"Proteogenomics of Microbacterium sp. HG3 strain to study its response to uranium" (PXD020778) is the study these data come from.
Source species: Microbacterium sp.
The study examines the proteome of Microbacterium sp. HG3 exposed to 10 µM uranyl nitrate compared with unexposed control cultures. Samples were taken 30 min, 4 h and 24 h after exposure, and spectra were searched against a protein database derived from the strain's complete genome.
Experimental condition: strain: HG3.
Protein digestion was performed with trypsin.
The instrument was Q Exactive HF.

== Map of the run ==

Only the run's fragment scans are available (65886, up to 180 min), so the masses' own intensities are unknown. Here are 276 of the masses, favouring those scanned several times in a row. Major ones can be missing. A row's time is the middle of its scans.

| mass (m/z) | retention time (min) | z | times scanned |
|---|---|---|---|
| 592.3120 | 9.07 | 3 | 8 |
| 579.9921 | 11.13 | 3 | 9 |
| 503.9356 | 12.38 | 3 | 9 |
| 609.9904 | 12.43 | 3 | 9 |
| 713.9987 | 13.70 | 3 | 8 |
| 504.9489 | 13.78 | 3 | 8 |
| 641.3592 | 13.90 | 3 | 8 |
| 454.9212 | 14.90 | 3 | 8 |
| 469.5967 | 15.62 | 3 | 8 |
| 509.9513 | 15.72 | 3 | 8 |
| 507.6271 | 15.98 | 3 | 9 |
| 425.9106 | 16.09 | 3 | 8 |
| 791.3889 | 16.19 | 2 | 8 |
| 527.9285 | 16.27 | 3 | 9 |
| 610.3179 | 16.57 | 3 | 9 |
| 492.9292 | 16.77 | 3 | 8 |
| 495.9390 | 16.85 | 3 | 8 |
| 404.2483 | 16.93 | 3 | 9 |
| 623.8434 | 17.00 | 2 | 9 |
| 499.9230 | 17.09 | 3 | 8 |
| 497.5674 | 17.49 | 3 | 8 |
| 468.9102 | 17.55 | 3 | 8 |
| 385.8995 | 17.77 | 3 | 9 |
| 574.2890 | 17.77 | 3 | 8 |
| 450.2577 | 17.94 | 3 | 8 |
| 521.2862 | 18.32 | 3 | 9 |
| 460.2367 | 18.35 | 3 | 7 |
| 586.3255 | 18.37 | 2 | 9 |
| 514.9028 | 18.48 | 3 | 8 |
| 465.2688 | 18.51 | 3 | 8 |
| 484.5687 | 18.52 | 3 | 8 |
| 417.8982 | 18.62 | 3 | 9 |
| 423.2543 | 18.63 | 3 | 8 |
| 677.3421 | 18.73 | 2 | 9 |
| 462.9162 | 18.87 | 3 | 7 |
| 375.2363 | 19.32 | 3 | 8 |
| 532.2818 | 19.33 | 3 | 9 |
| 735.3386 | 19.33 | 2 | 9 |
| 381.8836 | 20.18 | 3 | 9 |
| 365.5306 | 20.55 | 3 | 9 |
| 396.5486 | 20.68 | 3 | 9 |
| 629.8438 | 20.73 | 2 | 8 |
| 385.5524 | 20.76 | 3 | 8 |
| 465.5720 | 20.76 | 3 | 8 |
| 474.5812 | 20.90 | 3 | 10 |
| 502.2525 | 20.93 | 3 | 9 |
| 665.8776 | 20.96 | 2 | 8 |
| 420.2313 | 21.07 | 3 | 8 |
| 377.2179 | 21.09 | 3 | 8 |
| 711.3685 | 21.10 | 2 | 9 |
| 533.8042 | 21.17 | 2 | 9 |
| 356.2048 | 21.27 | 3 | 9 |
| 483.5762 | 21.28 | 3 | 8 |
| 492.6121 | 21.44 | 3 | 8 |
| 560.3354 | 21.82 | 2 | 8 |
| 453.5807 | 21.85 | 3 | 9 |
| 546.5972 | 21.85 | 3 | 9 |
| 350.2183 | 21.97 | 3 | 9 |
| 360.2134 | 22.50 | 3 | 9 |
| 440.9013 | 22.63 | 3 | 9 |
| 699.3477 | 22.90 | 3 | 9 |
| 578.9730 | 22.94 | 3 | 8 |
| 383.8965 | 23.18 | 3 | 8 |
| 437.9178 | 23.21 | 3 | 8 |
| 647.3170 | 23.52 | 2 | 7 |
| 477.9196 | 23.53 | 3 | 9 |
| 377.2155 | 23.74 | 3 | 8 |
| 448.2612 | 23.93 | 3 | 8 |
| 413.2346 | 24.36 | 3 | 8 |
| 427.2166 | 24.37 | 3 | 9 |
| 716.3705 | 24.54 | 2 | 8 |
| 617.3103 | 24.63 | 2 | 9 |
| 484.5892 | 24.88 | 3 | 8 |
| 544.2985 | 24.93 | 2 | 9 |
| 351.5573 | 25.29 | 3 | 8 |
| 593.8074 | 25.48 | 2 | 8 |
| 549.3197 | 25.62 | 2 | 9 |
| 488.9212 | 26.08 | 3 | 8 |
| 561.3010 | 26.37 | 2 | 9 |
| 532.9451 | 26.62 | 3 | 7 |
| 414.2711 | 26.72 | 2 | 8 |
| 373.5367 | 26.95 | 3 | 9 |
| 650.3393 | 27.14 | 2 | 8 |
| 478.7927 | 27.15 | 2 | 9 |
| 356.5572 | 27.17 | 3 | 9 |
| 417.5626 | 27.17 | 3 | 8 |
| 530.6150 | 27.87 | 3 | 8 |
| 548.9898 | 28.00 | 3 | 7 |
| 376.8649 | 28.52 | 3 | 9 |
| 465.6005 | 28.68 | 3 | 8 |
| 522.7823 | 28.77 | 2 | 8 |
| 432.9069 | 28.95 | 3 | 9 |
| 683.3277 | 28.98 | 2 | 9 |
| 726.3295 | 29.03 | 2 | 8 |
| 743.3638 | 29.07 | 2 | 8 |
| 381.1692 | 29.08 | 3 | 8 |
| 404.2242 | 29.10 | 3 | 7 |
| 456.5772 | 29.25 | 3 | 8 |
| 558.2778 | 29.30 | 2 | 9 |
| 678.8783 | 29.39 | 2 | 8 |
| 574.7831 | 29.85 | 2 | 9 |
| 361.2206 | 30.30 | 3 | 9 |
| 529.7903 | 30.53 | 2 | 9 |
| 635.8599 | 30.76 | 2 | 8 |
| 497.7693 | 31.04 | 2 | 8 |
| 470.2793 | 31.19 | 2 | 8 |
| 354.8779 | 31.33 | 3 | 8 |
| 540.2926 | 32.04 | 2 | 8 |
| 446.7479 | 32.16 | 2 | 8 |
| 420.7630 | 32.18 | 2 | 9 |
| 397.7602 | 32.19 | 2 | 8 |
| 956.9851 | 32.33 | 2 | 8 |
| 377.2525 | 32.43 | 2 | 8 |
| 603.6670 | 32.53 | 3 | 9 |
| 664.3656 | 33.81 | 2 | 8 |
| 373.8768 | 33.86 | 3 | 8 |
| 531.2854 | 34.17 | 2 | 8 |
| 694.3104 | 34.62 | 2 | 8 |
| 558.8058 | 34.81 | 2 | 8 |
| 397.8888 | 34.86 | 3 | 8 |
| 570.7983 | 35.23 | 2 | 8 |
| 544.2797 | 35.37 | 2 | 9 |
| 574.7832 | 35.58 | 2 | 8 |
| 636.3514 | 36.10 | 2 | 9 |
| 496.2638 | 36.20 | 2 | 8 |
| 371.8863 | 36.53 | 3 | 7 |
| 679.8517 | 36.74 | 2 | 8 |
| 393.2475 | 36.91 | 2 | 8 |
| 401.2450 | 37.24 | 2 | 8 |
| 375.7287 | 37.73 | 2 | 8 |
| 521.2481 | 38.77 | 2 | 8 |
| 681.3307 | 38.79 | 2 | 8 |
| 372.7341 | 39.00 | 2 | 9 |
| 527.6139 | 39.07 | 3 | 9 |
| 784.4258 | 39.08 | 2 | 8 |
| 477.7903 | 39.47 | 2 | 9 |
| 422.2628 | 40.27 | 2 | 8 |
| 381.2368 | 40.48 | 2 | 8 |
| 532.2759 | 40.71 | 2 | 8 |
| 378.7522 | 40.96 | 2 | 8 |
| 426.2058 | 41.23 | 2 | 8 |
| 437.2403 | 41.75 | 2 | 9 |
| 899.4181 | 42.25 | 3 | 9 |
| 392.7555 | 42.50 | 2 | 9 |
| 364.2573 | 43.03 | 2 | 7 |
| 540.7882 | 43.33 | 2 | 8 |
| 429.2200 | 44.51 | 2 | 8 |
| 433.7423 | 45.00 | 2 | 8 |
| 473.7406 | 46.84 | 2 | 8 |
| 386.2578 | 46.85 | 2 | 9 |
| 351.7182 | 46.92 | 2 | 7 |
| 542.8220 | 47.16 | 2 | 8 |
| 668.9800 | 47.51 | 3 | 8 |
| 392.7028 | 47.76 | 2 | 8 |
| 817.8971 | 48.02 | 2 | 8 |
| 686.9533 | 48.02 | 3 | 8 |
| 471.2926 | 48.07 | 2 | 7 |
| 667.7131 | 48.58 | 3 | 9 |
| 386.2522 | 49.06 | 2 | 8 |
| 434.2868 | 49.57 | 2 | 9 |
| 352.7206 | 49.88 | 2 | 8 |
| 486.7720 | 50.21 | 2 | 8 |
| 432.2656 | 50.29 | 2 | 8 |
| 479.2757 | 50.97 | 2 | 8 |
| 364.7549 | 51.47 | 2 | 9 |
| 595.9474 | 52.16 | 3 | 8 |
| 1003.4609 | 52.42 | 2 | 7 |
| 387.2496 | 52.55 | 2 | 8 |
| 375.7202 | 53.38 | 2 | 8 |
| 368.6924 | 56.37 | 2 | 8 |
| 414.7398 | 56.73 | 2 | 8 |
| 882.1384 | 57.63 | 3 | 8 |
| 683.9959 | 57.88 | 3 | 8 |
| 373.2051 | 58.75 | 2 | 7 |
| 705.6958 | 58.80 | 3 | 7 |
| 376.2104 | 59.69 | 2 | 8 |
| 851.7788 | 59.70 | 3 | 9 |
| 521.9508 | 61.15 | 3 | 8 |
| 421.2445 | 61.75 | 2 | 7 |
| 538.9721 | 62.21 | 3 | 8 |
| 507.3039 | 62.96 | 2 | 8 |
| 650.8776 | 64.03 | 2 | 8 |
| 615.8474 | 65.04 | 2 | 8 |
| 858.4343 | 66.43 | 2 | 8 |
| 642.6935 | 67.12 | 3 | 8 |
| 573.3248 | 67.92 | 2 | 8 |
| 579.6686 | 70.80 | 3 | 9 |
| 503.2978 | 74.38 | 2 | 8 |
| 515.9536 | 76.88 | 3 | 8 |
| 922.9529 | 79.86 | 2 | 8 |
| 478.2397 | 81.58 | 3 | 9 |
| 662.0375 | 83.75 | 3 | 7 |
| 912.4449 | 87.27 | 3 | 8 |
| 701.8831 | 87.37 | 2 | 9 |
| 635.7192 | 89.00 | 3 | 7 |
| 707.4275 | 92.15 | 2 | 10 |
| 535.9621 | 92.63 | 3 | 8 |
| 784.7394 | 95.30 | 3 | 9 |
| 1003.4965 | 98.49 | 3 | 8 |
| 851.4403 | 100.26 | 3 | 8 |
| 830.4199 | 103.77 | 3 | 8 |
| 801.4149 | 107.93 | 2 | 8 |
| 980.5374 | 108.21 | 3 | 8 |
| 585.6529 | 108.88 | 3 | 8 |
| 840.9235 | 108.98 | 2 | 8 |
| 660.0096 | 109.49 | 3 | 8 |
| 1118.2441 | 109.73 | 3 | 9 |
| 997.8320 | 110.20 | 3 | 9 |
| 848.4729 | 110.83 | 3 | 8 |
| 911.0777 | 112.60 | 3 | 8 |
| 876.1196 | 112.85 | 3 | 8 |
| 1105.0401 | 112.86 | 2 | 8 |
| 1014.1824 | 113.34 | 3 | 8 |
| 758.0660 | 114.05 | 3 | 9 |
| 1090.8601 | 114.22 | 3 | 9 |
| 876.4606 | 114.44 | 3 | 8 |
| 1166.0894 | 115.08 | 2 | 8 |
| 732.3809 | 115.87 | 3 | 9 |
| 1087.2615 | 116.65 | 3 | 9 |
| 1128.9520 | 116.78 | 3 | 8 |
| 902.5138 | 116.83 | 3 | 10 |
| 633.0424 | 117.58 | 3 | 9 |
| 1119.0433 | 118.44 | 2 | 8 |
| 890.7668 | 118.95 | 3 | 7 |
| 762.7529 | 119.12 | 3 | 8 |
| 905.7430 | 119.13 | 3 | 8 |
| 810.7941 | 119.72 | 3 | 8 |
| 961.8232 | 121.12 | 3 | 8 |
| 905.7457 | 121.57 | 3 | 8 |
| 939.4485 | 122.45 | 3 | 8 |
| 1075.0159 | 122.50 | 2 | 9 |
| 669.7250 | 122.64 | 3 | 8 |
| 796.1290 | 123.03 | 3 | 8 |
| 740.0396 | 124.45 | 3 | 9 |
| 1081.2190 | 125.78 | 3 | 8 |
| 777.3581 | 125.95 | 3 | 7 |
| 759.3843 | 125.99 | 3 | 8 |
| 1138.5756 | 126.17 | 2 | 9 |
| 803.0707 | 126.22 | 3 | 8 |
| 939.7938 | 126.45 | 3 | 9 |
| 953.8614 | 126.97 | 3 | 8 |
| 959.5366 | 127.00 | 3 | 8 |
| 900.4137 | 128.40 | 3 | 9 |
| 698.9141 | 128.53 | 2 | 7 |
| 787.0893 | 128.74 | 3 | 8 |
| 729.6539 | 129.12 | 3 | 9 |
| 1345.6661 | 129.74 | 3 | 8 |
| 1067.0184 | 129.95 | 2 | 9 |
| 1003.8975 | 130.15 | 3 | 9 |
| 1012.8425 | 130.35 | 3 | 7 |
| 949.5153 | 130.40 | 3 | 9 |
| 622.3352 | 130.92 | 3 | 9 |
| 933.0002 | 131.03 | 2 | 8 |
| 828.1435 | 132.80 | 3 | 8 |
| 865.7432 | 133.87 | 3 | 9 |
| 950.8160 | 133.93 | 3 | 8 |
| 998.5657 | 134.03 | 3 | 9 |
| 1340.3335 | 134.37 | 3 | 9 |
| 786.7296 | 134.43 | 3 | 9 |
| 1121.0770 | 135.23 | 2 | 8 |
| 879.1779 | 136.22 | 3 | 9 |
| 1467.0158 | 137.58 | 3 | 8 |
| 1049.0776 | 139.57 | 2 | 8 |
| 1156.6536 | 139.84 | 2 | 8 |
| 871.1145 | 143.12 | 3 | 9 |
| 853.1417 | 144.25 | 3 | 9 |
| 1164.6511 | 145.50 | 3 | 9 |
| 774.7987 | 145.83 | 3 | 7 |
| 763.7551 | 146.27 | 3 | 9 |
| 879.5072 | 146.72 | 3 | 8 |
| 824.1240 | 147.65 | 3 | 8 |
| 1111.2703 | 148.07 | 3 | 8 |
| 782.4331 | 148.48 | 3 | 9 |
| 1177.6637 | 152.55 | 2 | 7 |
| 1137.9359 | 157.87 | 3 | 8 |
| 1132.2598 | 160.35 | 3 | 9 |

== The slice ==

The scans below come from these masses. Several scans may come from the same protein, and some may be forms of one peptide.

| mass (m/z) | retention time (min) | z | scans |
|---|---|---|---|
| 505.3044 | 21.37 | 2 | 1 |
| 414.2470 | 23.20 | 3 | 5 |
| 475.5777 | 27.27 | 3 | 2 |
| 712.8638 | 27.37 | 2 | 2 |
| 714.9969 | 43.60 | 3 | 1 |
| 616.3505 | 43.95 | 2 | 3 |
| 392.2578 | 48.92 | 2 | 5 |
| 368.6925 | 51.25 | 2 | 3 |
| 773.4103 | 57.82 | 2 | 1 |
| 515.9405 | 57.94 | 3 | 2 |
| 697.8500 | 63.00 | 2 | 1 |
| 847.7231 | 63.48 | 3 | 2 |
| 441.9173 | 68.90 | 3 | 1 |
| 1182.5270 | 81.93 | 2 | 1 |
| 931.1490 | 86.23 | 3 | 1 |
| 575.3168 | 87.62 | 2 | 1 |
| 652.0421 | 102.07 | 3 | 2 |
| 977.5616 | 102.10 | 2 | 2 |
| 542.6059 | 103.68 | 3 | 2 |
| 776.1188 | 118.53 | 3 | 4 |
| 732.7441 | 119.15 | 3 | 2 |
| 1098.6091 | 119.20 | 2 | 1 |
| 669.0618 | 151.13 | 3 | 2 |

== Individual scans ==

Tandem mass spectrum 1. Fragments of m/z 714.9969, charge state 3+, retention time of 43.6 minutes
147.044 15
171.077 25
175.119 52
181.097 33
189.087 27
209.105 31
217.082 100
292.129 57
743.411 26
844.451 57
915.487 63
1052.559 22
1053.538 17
Best candidate: TDYQAYYDAHATAESPAIR (prob. 90%)
Assignments:
175.119: y(1)
743.411: y(7)
844.451: y(8)
915.487: y(9)
217.082: b(2)
189.087: a(2)
209.105: internal AH
292.129: internal YQ

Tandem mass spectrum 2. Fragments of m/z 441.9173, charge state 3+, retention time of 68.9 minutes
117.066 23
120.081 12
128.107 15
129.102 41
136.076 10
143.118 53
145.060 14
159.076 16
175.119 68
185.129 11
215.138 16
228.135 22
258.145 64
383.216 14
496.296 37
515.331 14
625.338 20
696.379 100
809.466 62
Best candidate: SGITGVIAELAHR (prob. 99%)
Assignments:
175.119: y(1)
383.216: y(3)
496.296: y(4)
625.338: y(5)
696.379: y(6)
809.466: y(7)
145.060: b(2)
258.145: b(3)
117.066: a(2)
159.076: internal TG
185.129: internal IA
215.138: internal IT

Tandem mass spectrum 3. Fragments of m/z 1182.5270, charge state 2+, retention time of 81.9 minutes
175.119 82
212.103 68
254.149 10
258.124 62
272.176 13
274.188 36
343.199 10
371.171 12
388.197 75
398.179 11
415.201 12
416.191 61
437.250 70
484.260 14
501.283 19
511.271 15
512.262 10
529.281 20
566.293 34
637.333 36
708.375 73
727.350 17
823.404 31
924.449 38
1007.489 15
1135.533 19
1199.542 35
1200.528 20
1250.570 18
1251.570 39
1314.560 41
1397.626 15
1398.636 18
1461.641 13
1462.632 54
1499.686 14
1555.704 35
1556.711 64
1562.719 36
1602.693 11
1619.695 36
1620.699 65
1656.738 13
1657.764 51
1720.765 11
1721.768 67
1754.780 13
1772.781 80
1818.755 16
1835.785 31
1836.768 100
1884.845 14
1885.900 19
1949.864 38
Best candidate: GTAWLDTGTFDQM[Oxidation]TDAAEYVR (prob. 99%)
Assignments:
175.119: y(1)
274.188: y(2)
437.250: y(3)
566.293: y(4)
637.333: y(5)
708.375: y(6)
823.404: y(7)
924.449: y(8)
1199.542: y(10)
1314.560: y(11)
1461.641: y(12)
1619.695: y(14)
1720.765: y(15)
1835.785: y(16)
416.191: b(4)
529.281: b(5)
1007.489: y(9)-CH4SO
1250.570: y(11)-CH4SO
1555.704: y(14)-CH4SO
1602.693: y(14)-NH3
1818.755: y(16)-NH3
212.103: b(3)-H2O
398.179: b(4)-H2O
511.271: b(5)-H2O
727.350: b(7)-H2O
388.197: a(4)
501.283: a(5)
258.124: internal AW
415.201: internal WLD
1556.711: y(14)-CH4SO M+1
1620.699: y(14) M+1

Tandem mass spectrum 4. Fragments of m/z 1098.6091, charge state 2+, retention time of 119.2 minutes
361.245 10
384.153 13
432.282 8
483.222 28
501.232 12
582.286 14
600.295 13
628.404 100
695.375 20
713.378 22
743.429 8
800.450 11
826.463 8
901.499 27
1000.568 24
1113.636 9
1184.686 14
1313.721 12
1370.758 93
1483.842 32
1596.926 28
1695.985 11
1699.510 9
Best candidate: SAGADVVLIGEALVTGDPVATLK (prob. 99%)
Assignments:
361.245: y(3)
432.282: y(4)
628.404: y(6)
743.429: y(7)
800.450: y(8)
901.499: y(9)
1000.568: y(10)
1113.636: y(11)
1184.686: y(12)
1313.721: y(13)
1370.758: y(14)
1483.842: y(15)
1596.926: y(16)
1695.985: y(17)
501.232: b(6)
600.295: b(7)
713.378: b(8)
826.463: b(9)
384.153: b(5)-H2O
483.222: b(6)-H2O
582.286: b(7)-H2O
695.375: b(8)-H2O

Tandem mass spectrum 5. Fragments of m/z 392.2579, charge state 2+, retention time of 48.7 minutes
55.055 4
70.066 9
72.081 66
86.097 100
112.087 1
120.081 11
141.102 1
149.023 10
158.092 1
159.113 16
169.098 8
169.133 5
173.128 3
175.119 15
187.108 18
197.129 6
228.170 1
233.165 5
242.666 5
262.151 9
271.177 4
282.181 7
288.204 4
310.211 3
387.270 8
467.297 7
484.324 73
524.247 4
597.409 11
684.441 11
Best candidate: VSLPVLR (prob. 98%)
Assignments:
175.119: y(1)
288.204: y(2)
387.270: y(3)
484.324: y(4)
242.666: y(4)++
597.409: y(5)
684.441: y(6)
187.108: b(2)
158.092: y(1)-NH3
271.177: y(2)-NH3
467.297: y(4)-NH3
169.098: b(2)-H2O
282.181: b(3)-H2O
159.113: a(2)
169.133: internal PV-CO
197.129: internal PV
310.211: internal LPV
70.066: P immonium
72.081: V immonium
86.097: L/I immonium
112.087: R-NH3 immonium

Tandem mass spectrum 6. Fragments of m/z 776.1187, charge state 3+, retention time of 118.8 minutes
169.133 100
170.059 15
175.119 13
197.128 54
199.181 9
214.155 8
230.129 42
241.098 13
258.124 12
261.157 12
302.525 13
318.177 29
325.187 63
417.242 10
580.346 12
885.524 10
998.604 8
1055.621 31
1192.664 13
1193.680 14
Best candidate: WAPVQLAAIIAHGIGGAGLIVGNK (prob. 90%)
Assignments:
261.157: y(2)
318.177: y(3)
417.242: y(4)
885.524: y(10)
998.604: y(11)
1055.621: y(12)
1192.664: y(13)
258.124: b(2)
230.129: a(2)
325.187: internal PVQ
580.346: internal PVQLAA

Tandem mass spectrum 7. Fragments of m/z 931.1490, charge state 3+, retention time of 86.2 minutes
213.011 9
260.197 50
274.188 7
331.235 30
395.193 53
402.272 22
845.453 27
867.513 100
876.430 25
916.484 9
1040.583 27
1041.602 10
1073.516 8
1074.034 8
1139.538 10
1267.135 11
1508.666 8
Best candidate: [Gln->pyro-Glu]-QQEIRDEEASRAEIIPPAEMLAAIK (prob. 60%)
Assignments:
260.197: y(2)
331.235: y(3)
402.272: y(4)
1040.583: y(10)
876.430: b(15)++
1073.516: b(19)++
1508.666: b(13)-NH3
395.193: internal PPAE

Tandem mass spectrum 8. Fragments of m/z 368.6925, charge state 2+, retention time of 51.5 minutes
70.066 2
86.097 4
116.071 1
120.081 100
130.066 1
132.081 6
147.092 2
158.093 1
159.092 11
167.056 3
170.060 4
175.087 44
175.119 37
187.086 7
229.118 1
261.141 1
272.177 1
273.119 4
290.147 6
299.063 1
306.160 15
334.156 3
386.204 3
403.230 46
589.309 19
Best candidate: not identified

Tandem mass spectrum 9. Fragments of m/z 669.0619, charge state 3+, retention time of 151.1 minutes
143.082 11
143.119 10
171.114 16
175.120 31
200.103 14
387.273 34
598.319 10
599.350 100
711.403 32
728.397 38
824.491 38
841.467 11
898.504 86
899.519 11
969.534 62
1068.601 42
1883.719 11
Best candidate: AAGADLVLLIVAGLEPDVLR (prob. 99%)
Assignments:
175.120: y(1)
387.273: y(3)
599.350: y(5)
728.397: y(6)
841.467: y(7)
898.504: y(8)
969.534: y(9)
1068.601: y(10)
143.082: b(2)
200.103: b(3)
598.319: b(7)
711.403: b(8)
824.491: b(9)
143.119: internal VA-CO
171.114: internal VA

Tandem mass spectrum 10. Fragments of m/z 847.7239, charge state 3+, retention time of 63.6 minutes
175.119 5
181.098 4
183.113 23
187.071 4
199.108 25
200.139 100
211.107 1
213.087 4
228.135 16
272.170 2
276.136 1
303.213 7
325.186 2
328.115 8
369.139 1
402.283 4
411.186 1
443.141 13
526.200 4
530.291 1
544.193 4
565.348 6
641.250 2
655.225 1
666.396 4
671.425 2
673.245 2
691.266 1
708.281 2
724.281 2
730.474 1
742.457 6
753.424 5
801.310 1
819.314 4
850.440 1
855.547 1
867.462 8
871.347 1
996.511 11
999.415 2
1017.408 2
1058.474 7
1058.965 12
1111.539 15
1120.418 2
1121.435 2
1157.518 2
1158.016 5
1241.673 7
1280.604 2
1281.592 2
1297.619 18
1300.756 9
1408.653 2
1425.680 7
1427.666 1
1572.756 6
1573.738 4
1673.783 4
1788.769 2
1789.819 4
Best candidate: NLPTPDDDTFQWDENSTYVRK (prob. 99%)
Assignments:
303.213: y(2)
402.283: y(3)
565.348: y(4)
666.396: y(5)
753.424: y(6)
867.462: y(7)
996.511: y(8)
1111.539: y(9)
1297.619: y(10)
1425.680: y(11)
1572.756: y(12)
1673.783: y(13)
1058.474: y(17)++
1157.518: y(19)++
228.135: b(2)
325.186: b(3)
1788.769: b(15)
850.440: y(7)-NH3
1280.604: y(10)-NH3
1408.653: y(11)-NH3
211.107: b(2)-NH3
200.139: a(2)
181.098: internal PT-H2O
199.108: internal PT
213.087: internal PD
276.136: internal FQ
328.115: internal PDD
411.186: internal PTPD
443.141: internal PDDD
544.193: internal PDDDT

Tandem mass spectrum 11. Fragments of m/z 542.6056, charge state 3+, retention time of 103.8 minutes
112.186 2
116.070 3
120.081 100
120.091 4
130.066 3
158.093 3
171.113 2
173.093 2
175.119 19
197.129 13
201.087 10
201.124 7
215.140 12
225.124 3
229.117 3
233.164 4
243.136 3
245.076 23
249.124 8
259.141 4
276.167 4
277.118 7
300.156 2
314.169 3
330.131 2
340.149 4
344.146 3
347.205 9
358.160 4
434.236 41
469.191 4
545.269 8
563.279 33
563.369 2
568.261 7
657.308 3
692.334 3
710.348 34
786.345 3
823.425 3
Best candidate: VFLSTNSAWGESATR (prob. 65%)
Assignments:
175.119: y(1)
276.167: y(2)
347.205: y(3)
434.236: y(4)
563.279: y(5)
158.093: y(1)-NH3
259.141: y(2)-NH3
545.269: y(5)-H2O
173.093: internal AT
201.124: internal LS
120.081: F immonium

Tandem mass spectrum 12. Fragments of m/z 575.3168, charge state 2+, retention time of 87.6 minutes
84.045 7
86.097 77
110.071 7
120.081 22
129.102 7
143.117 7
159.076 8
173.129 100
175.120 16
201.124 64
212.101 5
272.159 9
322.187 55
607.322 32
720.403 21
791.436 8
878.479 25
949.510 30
Best candidate: SLASALGLDFR (prob. 99%)
Assignments:
175.120: y(1)
322.187: y(2)
607.322: y(5)
720.403: y(6)
791.436: y(7)
878.479: y(8)
949.510: y(9)
201.124: b(2)
272.159: b(3)
173.129: a(2)
159.076: internal AS
86.097: L/I immonium
120.081: F immonium

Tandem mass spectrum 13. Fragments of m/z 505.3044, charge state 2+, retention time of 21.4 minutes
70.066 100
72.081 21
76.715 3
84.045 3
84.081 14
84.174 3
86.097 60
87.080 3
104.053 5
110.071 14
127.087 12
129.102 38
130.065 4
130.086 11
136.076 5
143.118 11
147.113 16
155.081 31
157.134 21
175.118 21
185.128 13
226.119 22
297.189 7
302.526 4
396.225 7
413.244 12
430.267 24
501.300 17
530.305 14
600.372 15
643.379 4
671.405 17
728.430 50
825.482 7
Best candidate: LAPGAVAPSVK (prob. 99%)
Assignments:
147.113: y(1)
430.267: y(4)
501.300: y(5)
600.372: y(6)
671.405: y(7)
728.430: y(8)
825.482: y(9)
413.244: y(9)++
185.128: b(2)
129.102: y(1)-H2O
130.086: y(1)-NH3
157.134: a(2)
127.087: internal PG-CO
155.081: internal PG
226.119: internal APG
396.225: internal PGAVA
70.066: P immonium
72.081: V immonium
84.081: K-NH3 immonium
86.097: L/I immonium

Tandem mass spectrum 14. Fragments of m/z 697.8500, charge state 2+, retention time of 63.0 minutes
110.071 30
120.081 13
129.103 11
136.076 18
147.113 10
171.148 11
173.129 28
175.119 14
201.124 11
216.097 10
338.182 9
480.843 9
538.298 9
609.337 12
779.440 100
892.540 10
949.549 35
Best candidate: DDNTGIGLATVYR (prob. 99%)
Assignments:
175.119: y(1)
338.182: y(2)
538.298: y(4)
609.337: y(5)
779.440: y(7)
949.549: y(9)
173.129: internal TV-CO
201.124: internal TV
216.097: internal NT
136.076: Y immonium

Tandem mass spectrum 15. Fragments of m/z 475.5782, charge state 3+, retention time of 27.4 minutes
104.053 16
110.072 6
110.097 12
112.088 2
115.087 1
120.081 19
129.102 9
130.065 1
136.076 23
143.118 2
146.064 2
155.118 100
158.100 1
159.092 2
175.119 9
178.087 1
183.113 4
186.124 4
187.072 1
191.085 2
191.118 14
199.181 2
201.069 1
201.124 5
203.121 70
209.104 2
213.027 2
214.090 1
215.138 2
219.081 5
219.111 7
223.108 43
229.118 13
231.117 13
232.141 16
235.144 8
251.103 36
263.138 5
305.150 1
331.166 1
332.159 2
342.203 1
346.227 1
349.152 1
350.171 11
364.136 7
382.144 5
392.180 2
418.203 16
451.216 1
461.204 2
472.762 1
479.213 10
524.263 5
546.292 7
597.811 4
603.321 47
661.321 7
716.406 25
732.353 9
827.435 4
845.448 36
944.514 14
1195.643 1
Best candidate: VMSYVEIGKGEGR (prob. 99%)
Assignments:
175.119: y(1)
232.141: y(2)
418.203: y(4)
603.321: y(6)
716.406: y(7)
845.448: y(8)
944.514: y(9)
472.762: y(9)++
597.811: y(11)++
231.117: b(2)
827.435: y(8)-H2O
524.263: b(10)-NH3++
203.121: a(2)
186.124: internal GK
187.072: internal GE
191.085: internal MS-CO
201.069: internal MS-H2O
201.124: internal VE-CO
219.081: internal MS
223.108: internal SY-CO
229.118: internal VE
235.144: internal YV-CO
251.103: internal SY
263.138: internal YV
332.159: internal SYV-H2O
342.203: internal VEI
350.171: internal SYV
364.136: internal MSY-H2O
382.144: internal MSY
392.180: internal YVE
479.213: internal SYVE
104.053: M immonium
112.088: R-NH3 immonium
136.076: Y immonium

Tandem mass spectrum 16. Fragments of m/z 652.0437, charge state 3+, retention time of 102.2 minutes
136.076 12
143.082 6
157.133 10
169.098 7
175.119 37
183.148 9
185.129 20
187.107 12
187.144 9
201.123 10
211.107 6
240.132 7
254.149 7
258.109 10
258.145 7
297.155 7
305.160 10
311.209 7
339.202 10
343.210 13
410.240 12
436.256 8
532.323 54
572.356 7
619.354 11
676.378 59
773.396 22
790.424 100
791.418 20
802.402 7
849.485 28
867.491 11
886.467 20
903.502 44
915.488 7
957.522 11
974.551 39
Best candidate: LGPAAVSLGTIALNGSPIFR (prob. 80%) / LGPAAVSLGTIAINGSPIFR (prob. 15%)
Mass alone cannot separate the I and L versions.
Assignments for the first candidate:
175.119: y(1)
532.323: y(4)
619.354: y(5)
676.378: y(6)
790.424: y(7)
903.502: y(8)
974.551: y(9)
339.202: b(4)
410.240: b(5)
867.491: b(10)
305.160: y(2)-NH3
773.396: y(7)-NH3
886.467: y(8)-NH3
957.522: y(9)-NH3
849.485: b(10)-H2O
311.209: a(4)
143.082: internal AA
157.133: internal IA-CO
169.098: internal PA
185.129: internal IA
187.107: internal VS
201.123: internal SL
240.132: internal PAA
258.145: internal AVS
297.155: internal GPAA

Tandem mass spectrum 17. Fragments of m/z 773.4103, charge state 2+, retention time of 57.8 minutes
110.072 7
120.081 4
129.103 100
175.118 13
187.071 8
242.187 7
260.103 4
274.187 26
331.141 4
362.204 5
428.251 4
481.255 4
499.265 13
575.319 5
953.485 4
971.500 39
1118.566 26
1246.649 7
Best candidate: DAIKFPDFIHSQK (prob. 99%)
Assignments:
362.204: y(3)
499.265: y(4)
971.500: y(8)
1118.566: y(9)
1246.649: y(10)
187.071: b(2)
428.251: b(4)
575.319: b(5)
129.103: y(1)-H2O
481.255: y(4)-H2O
953.485: y(8)-H2O
242.187: internal IK
110.072: H immonium
120.081: F immonium

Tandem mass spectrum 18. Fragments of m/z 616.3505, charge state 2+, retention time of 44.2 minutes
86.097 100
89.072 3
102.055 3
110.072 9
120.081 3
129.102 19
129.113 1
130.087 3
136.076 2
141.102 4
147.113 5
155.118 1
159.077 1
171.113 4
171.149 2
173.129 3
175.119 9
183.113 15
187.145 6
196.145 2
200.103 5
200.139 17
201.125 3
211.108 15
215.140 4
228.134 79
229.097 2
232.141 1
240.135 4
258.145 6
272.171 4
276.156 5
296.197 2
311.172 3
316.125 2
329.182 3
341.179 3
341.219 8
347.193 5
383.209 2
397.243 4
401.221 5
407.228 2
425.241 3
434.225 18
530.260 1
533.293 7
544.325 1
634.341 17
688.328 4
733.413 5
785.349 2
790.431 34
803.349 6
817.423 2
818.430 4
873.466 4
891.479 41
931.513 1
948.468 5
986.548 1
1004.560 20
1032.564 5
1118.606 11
Best candidate: INLTGVTVSAEK (prob. 99%)
Assignments:
147.113: y(1)
276.156: y(2)
347.193: y(3)
434.225: y(4)
533.293: y(5)
634.341: y(6)
733.413: y(7)
790.431: y(8)
891.479: y(9)
1004.560: y(10)
1118.606: y(11)
228.134: b(2)
341.219: b(3)
129.102: y(1)-H2O
130.087: y(1)-NH3
258.145: y(2)-H2O
329.182: y(3)-H2O
873.466: y(9)-H2O
986.548: y(10)-H2O
211.108: b(2)-NH3
425.241: b(4)-NH3
200.139: a(2)
159.077: internal TG
173.129: internal VT-CO
183.113: internal VT-H2O
187.145: internal LT-CO
201.125: internal VT
215.140: internal LT
86.097: L/I immonium
102.055: E immonium

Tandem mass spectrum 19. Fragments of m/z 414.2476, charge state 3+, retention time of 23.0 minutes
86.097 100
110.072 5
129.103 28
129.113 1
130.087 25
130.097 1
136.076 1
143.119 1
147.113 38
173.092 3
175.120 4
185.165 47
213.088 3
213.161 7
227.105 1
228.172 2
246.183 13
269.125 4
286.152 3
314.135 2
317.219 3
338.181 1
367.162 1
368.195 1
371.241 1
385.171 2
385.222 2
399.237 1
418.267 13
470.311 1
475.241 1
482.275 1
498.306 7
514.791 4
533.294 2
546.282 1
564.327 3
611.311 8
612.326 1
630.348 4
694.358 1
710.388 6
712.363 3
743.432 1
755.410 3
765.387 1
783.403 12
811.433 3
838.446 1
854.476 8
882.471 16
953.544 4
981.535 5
Best candidate: LVERIPDTAVK (prob. 99%)
Assignments:
147.113: y(1)
246.183: y(2)
317.219: y(3)
418.267: y(4)
533.294: y(5)
630.348: y(6)
743.432: y(7)
514.791: y(9)++
564.327: y(10)++
213.161: b(2)
498.306: b(4)
129.103: y(1)-H2O
130.087: y(1)-NH3
228.172: y(2)-H2O
185.165: a(2)
470.311: a(4)
173.092: internal TA
213.088: internal PD
286.152: internal ER
314.135: internal PDT
385.171: internal PDTA
385.222: internal VER
399.237: internal ERI
482.275: internal RIPD
86.097: L/I immonium
129.113: R immonium

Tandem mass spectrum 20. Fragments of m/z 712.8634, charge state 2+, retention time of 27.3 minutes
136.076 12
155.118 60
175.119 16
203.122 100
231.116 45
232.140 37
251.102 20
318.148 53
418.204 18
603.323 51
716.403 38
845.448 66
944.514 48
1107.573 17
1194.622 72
Same neutral mass as scan 15, in a different charge state and at about the same time. The peaks in common include that scan's b(2), y(1), y(2), y(4), y(6), y(7), y(8) and y(9).
Best candidate: VMSYVEIGKGEGR (prob. 99%)
Assignments:
175.119: y(1)
232.140: y(2)
418.204: y(4)
603.323: y(6)
716.403: y(7)
845.448: y(8)
944.514: y(9)
1107.573: y(10)
1194.622: y(11)
231.116: b(2)
318.148: b(3)
203.122: a(2)
251.102: internal SY
136.076: Y immonium

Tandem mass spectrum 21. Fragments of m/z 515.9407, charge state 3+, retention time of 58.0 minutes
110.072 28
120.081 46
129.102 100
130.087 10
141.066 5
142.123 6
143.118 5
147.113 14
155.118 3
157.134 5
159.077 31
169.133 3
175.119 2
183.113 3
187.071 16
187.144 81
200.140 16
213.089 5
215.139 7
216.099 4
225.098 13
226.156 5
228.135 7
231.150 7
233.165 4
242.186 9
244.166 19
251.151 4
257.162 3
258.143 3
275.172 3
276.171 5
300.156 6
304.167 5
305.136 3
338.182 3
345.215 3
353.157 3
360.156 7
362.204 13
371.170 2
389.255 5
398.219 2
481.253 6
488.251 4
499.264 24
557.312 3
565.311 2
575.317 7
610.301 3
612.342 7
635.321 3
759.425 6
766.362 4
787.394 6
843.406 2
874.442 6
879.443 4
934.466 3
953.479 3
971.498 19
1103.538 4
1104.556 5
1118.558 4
Same neutral mass as scan 17, in a different charge state and at about the same time. Recurring here: that scan's b(2), b(5), y(3), y(4), y(8) and y(9).
Best candidate: DAIKFPDFIHSQK (prob. 99%)
Assignments:
147.113: y(1)
275.172: y(2)
362.204: y(3)
499.264: y(4)
612.342: y(5)
874.442: y(7)
971.498: y(8)
1118.558: y(9)
187.071: b(2)
300.156: b(3)
575.317: b(5)
787.394: b(7)
934.466: b(8)
129.102: y(1)-H2O
130.087: y(1)-NH3
257.162: y(2)-H2O
258.143: y(2)-NH3
481.253: y(4)-H2O
953.479: y(8)-H2O
557.312: b(5)-H2O
159.077: a(2)
213.089: internal PD
216.099: internal SQ
225.098: internal HS
242.186: internal IK
251.151: internal IH
276.171: internal KF
338.182: internal IHS
353.157: internal HSQ
360.156: internal FPD
389.255: internal IKF
398.219: internal FIH
488.251: internal KFPD
610.301: internal PDFIH
110.072: H immonium
120.081: F immonium

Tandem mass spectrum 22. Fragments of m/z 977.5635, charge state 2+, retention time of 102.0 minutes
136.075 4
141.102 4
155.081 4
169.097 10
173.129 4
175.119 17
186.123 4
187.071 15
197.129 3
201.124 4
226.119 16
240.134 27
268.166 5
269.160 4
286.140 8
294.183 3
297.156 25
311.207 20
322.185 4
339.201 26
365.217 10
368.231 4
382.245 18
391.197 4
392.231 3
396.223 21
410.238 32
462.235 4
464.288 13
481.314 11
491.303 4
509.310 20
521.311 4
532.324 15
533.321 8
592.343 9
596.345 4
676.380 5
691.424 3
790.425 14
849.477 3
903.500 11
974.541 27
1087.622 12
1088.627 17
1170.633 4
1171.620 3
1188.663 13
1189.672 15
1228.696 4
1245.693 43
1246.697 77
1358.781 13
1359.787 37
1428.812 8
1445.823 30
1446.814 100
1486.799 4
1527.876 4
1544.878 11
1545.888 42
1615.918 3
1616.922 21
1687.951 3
Best candidate: LGPAAVSLGTIALNGSPIFR (prob. 80%) / LGPAAVSLGTIAINGSPIFR (prob. 15%)
Mass alone cannot separate the I and L versions.
Assignments for the first candidate:
175.119: y(1)
322.185: y(2)
532.324: y(4)
676.380: y(6)
790.425: y(7)
903.500: y(8)
974.541: y(9)
1087.622: y(10)
1188.663: y(11)
1245.693: y(12)
1358.781: y(13)
1445.823: y(14)
1544.878: y(15)
1615.918: y(16)
268.166: b(3)
339.201: b(4)
410.238: b(5)
509.310: b(6)
596.345: b(7)
1428.812: y(14)-NH3
1527.876: y(15)-NH3
392.231: b(5)-H2O
491.303: b(6)-H2O
691.424: b(8)-H2O
849.477: b(10)-H2O
311.207: a(4)
382.245: a(5)
481.314: a(6)
226.119: internal GPA
240.134: internal PAA
297.156: internal GPAA
1189.672: y(11) M+1

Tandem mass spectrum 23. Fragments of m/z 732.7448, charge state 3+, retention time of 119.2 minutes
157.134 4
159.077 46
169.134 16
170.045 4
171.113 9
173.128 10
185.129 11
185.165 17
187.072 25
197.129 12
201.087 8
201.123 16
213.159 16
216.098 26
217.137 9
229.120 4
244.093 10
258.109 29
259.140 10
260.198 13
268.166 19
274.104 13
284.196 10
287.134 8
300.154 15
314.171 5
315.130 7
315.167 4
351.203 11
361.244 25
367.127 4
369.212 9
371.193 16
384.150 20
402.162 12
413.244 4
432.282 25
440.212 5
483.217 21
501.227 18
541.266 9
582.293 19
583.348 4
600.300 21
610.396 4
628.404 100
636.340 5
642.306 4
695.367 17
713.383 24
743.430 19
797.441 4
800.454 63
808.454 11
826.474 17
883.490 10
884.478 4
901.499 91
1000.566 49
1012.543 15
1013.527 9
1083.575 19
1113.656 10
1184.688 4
Same neutral mass as scan 4, in a different charge state and at about the same time. Recurring here: scan 4's y(4), y(6), y(7), y(8), y(9), y(10), y(11) and y(12).
Best candidate: SAGADVVLIGEALVTGDPVATLK (prob. 99%)
Assignments:
260.198: y(2)
361.244: y(3)
432.282: y(4)
628.404: y(6)
743.430: y(7)
800.454: y(8)
901.499: y(9)
1000.566: y(10)
1113.656: y(11)
1184.688: y(12)
159.077: b(2)
216.098: b(3)
287.134: b(4)
402.162: b(5)
501.227: b(6)
600.300: b(7)
713.383: b(8)
826.474: b(9)
883.490: b(10)
1012.543: b(11)
1083.575: b(12)
610.396: y(6)-H2O
884.478: y(9)-NH3
384.150: b(5)-H2O
483.217: b(6)-H2O
582.293: b(7)-H2O
695.367: b(8)-H2O
808.454: b(9)-H2O
259.140: a(4)
157.134: internal AL-CO
169.134: internal PV-CO
171.113: internal IG
173.128: internal VT-CO
185.129: internal AL
185.165: internal VL-CO
187.072: internal AD
197.129: internal PV
201.087: internal EA
201.123: internal VT
213.159: internal VL
244.093: internal GAD
258.109: internal GEA
268.166: internal PVA
274.104: internal TGD
284.196: internal LIG
300.154: internal IGE
314.171: internal DVV
315.130: internal AGAD
369.212: internal PVAT
371.193: internal IGEA

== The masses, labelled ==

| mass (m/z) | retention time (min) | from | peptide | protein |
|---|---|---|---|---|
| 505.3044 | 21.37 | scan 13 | LAPGAVAPSVK | - |
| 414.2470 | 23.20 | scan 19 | LVERIPDTAVK | trpC1 |
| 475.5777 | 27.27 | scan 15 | VMSYVEIGKGEGR | - |
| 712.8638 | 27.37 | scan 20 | VMSYVEIGKGEGR | - |
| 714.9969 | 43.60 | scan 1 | TDYQAYYDAHATAESPAIR | - |
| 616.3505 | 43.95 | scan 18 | INLTGVTVSAEK | - |
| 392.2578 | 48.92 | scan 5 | VSLPVLR | trpC1 |
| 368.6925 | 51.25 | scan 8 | unknown | - |
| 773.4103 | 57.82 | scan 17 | DAIKFPDFIHSQK | - |
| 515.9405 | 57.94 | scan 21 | DAIKFPDFIHSQK | - |
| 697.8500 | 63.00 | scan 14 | DDNTGIGLATVYR | - |
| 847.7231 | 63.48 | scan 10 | NLPTPDDDTFQWDENSTYVRK | - |
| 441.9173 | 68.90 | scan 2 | SGITGVIAELAHR | PucR family transcriptional regulator (A0AAD3X5C0) |
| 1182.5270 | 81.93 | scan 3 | GTAWLDTGTFDQM[Oxidation]TDAAEYVR | - |
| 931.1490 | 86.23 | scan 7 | [Gln->pyro-Glu]-QQEIRDEEASRAEIIPPAEMLAAIK (uncertain) | - |
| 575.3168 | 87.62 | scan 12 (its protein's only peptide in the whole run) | SLASALGLDFR | MoxR family ATPase (A0AAJ6AR22) (rests on one peptide) |
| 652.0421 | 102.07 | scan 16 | LGPAAVSLGTIALNGSPIFR (I or L uncertain) | IclR family transcriptional regulator (A0AAD3X1U8) |
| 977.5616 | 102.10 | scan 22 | LGPAAVSLGTIALNGSPIFR (I or L uncertain) | IclR family transcriptional regulator (A0AAD3X1U8) |
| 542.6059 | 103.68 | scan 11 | VFLSTNSAWGESATR (uncertain) | PucR family transcriptional regulator (A0AAD3X5C0), if the peptide is right |
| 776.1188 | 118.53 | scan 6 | WAPVQLAAIIAHGIGGAGLIVGNK | - |
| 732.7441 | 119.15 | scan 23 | SAGADVVLIGEALVTGDPVATLK | trpC1 |
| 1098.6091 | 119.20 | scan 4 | SAGADVVLIGEALVTGDPVATLK | trpC1 |
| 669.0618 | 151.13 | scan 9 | AAGADLVLLIVAGLEPDVLR | trpC1 |

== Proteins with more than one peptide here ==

- Scans 4, 5, 9, 19 and 23: 4 peptides of indole-3-glycerol-phosphate synthase (trpC1, A0A4Y4B577, Microbacterium maritypicum). These scans cover residues 109-115, 130-149, 203-213 and 230-252 of its 257 residues.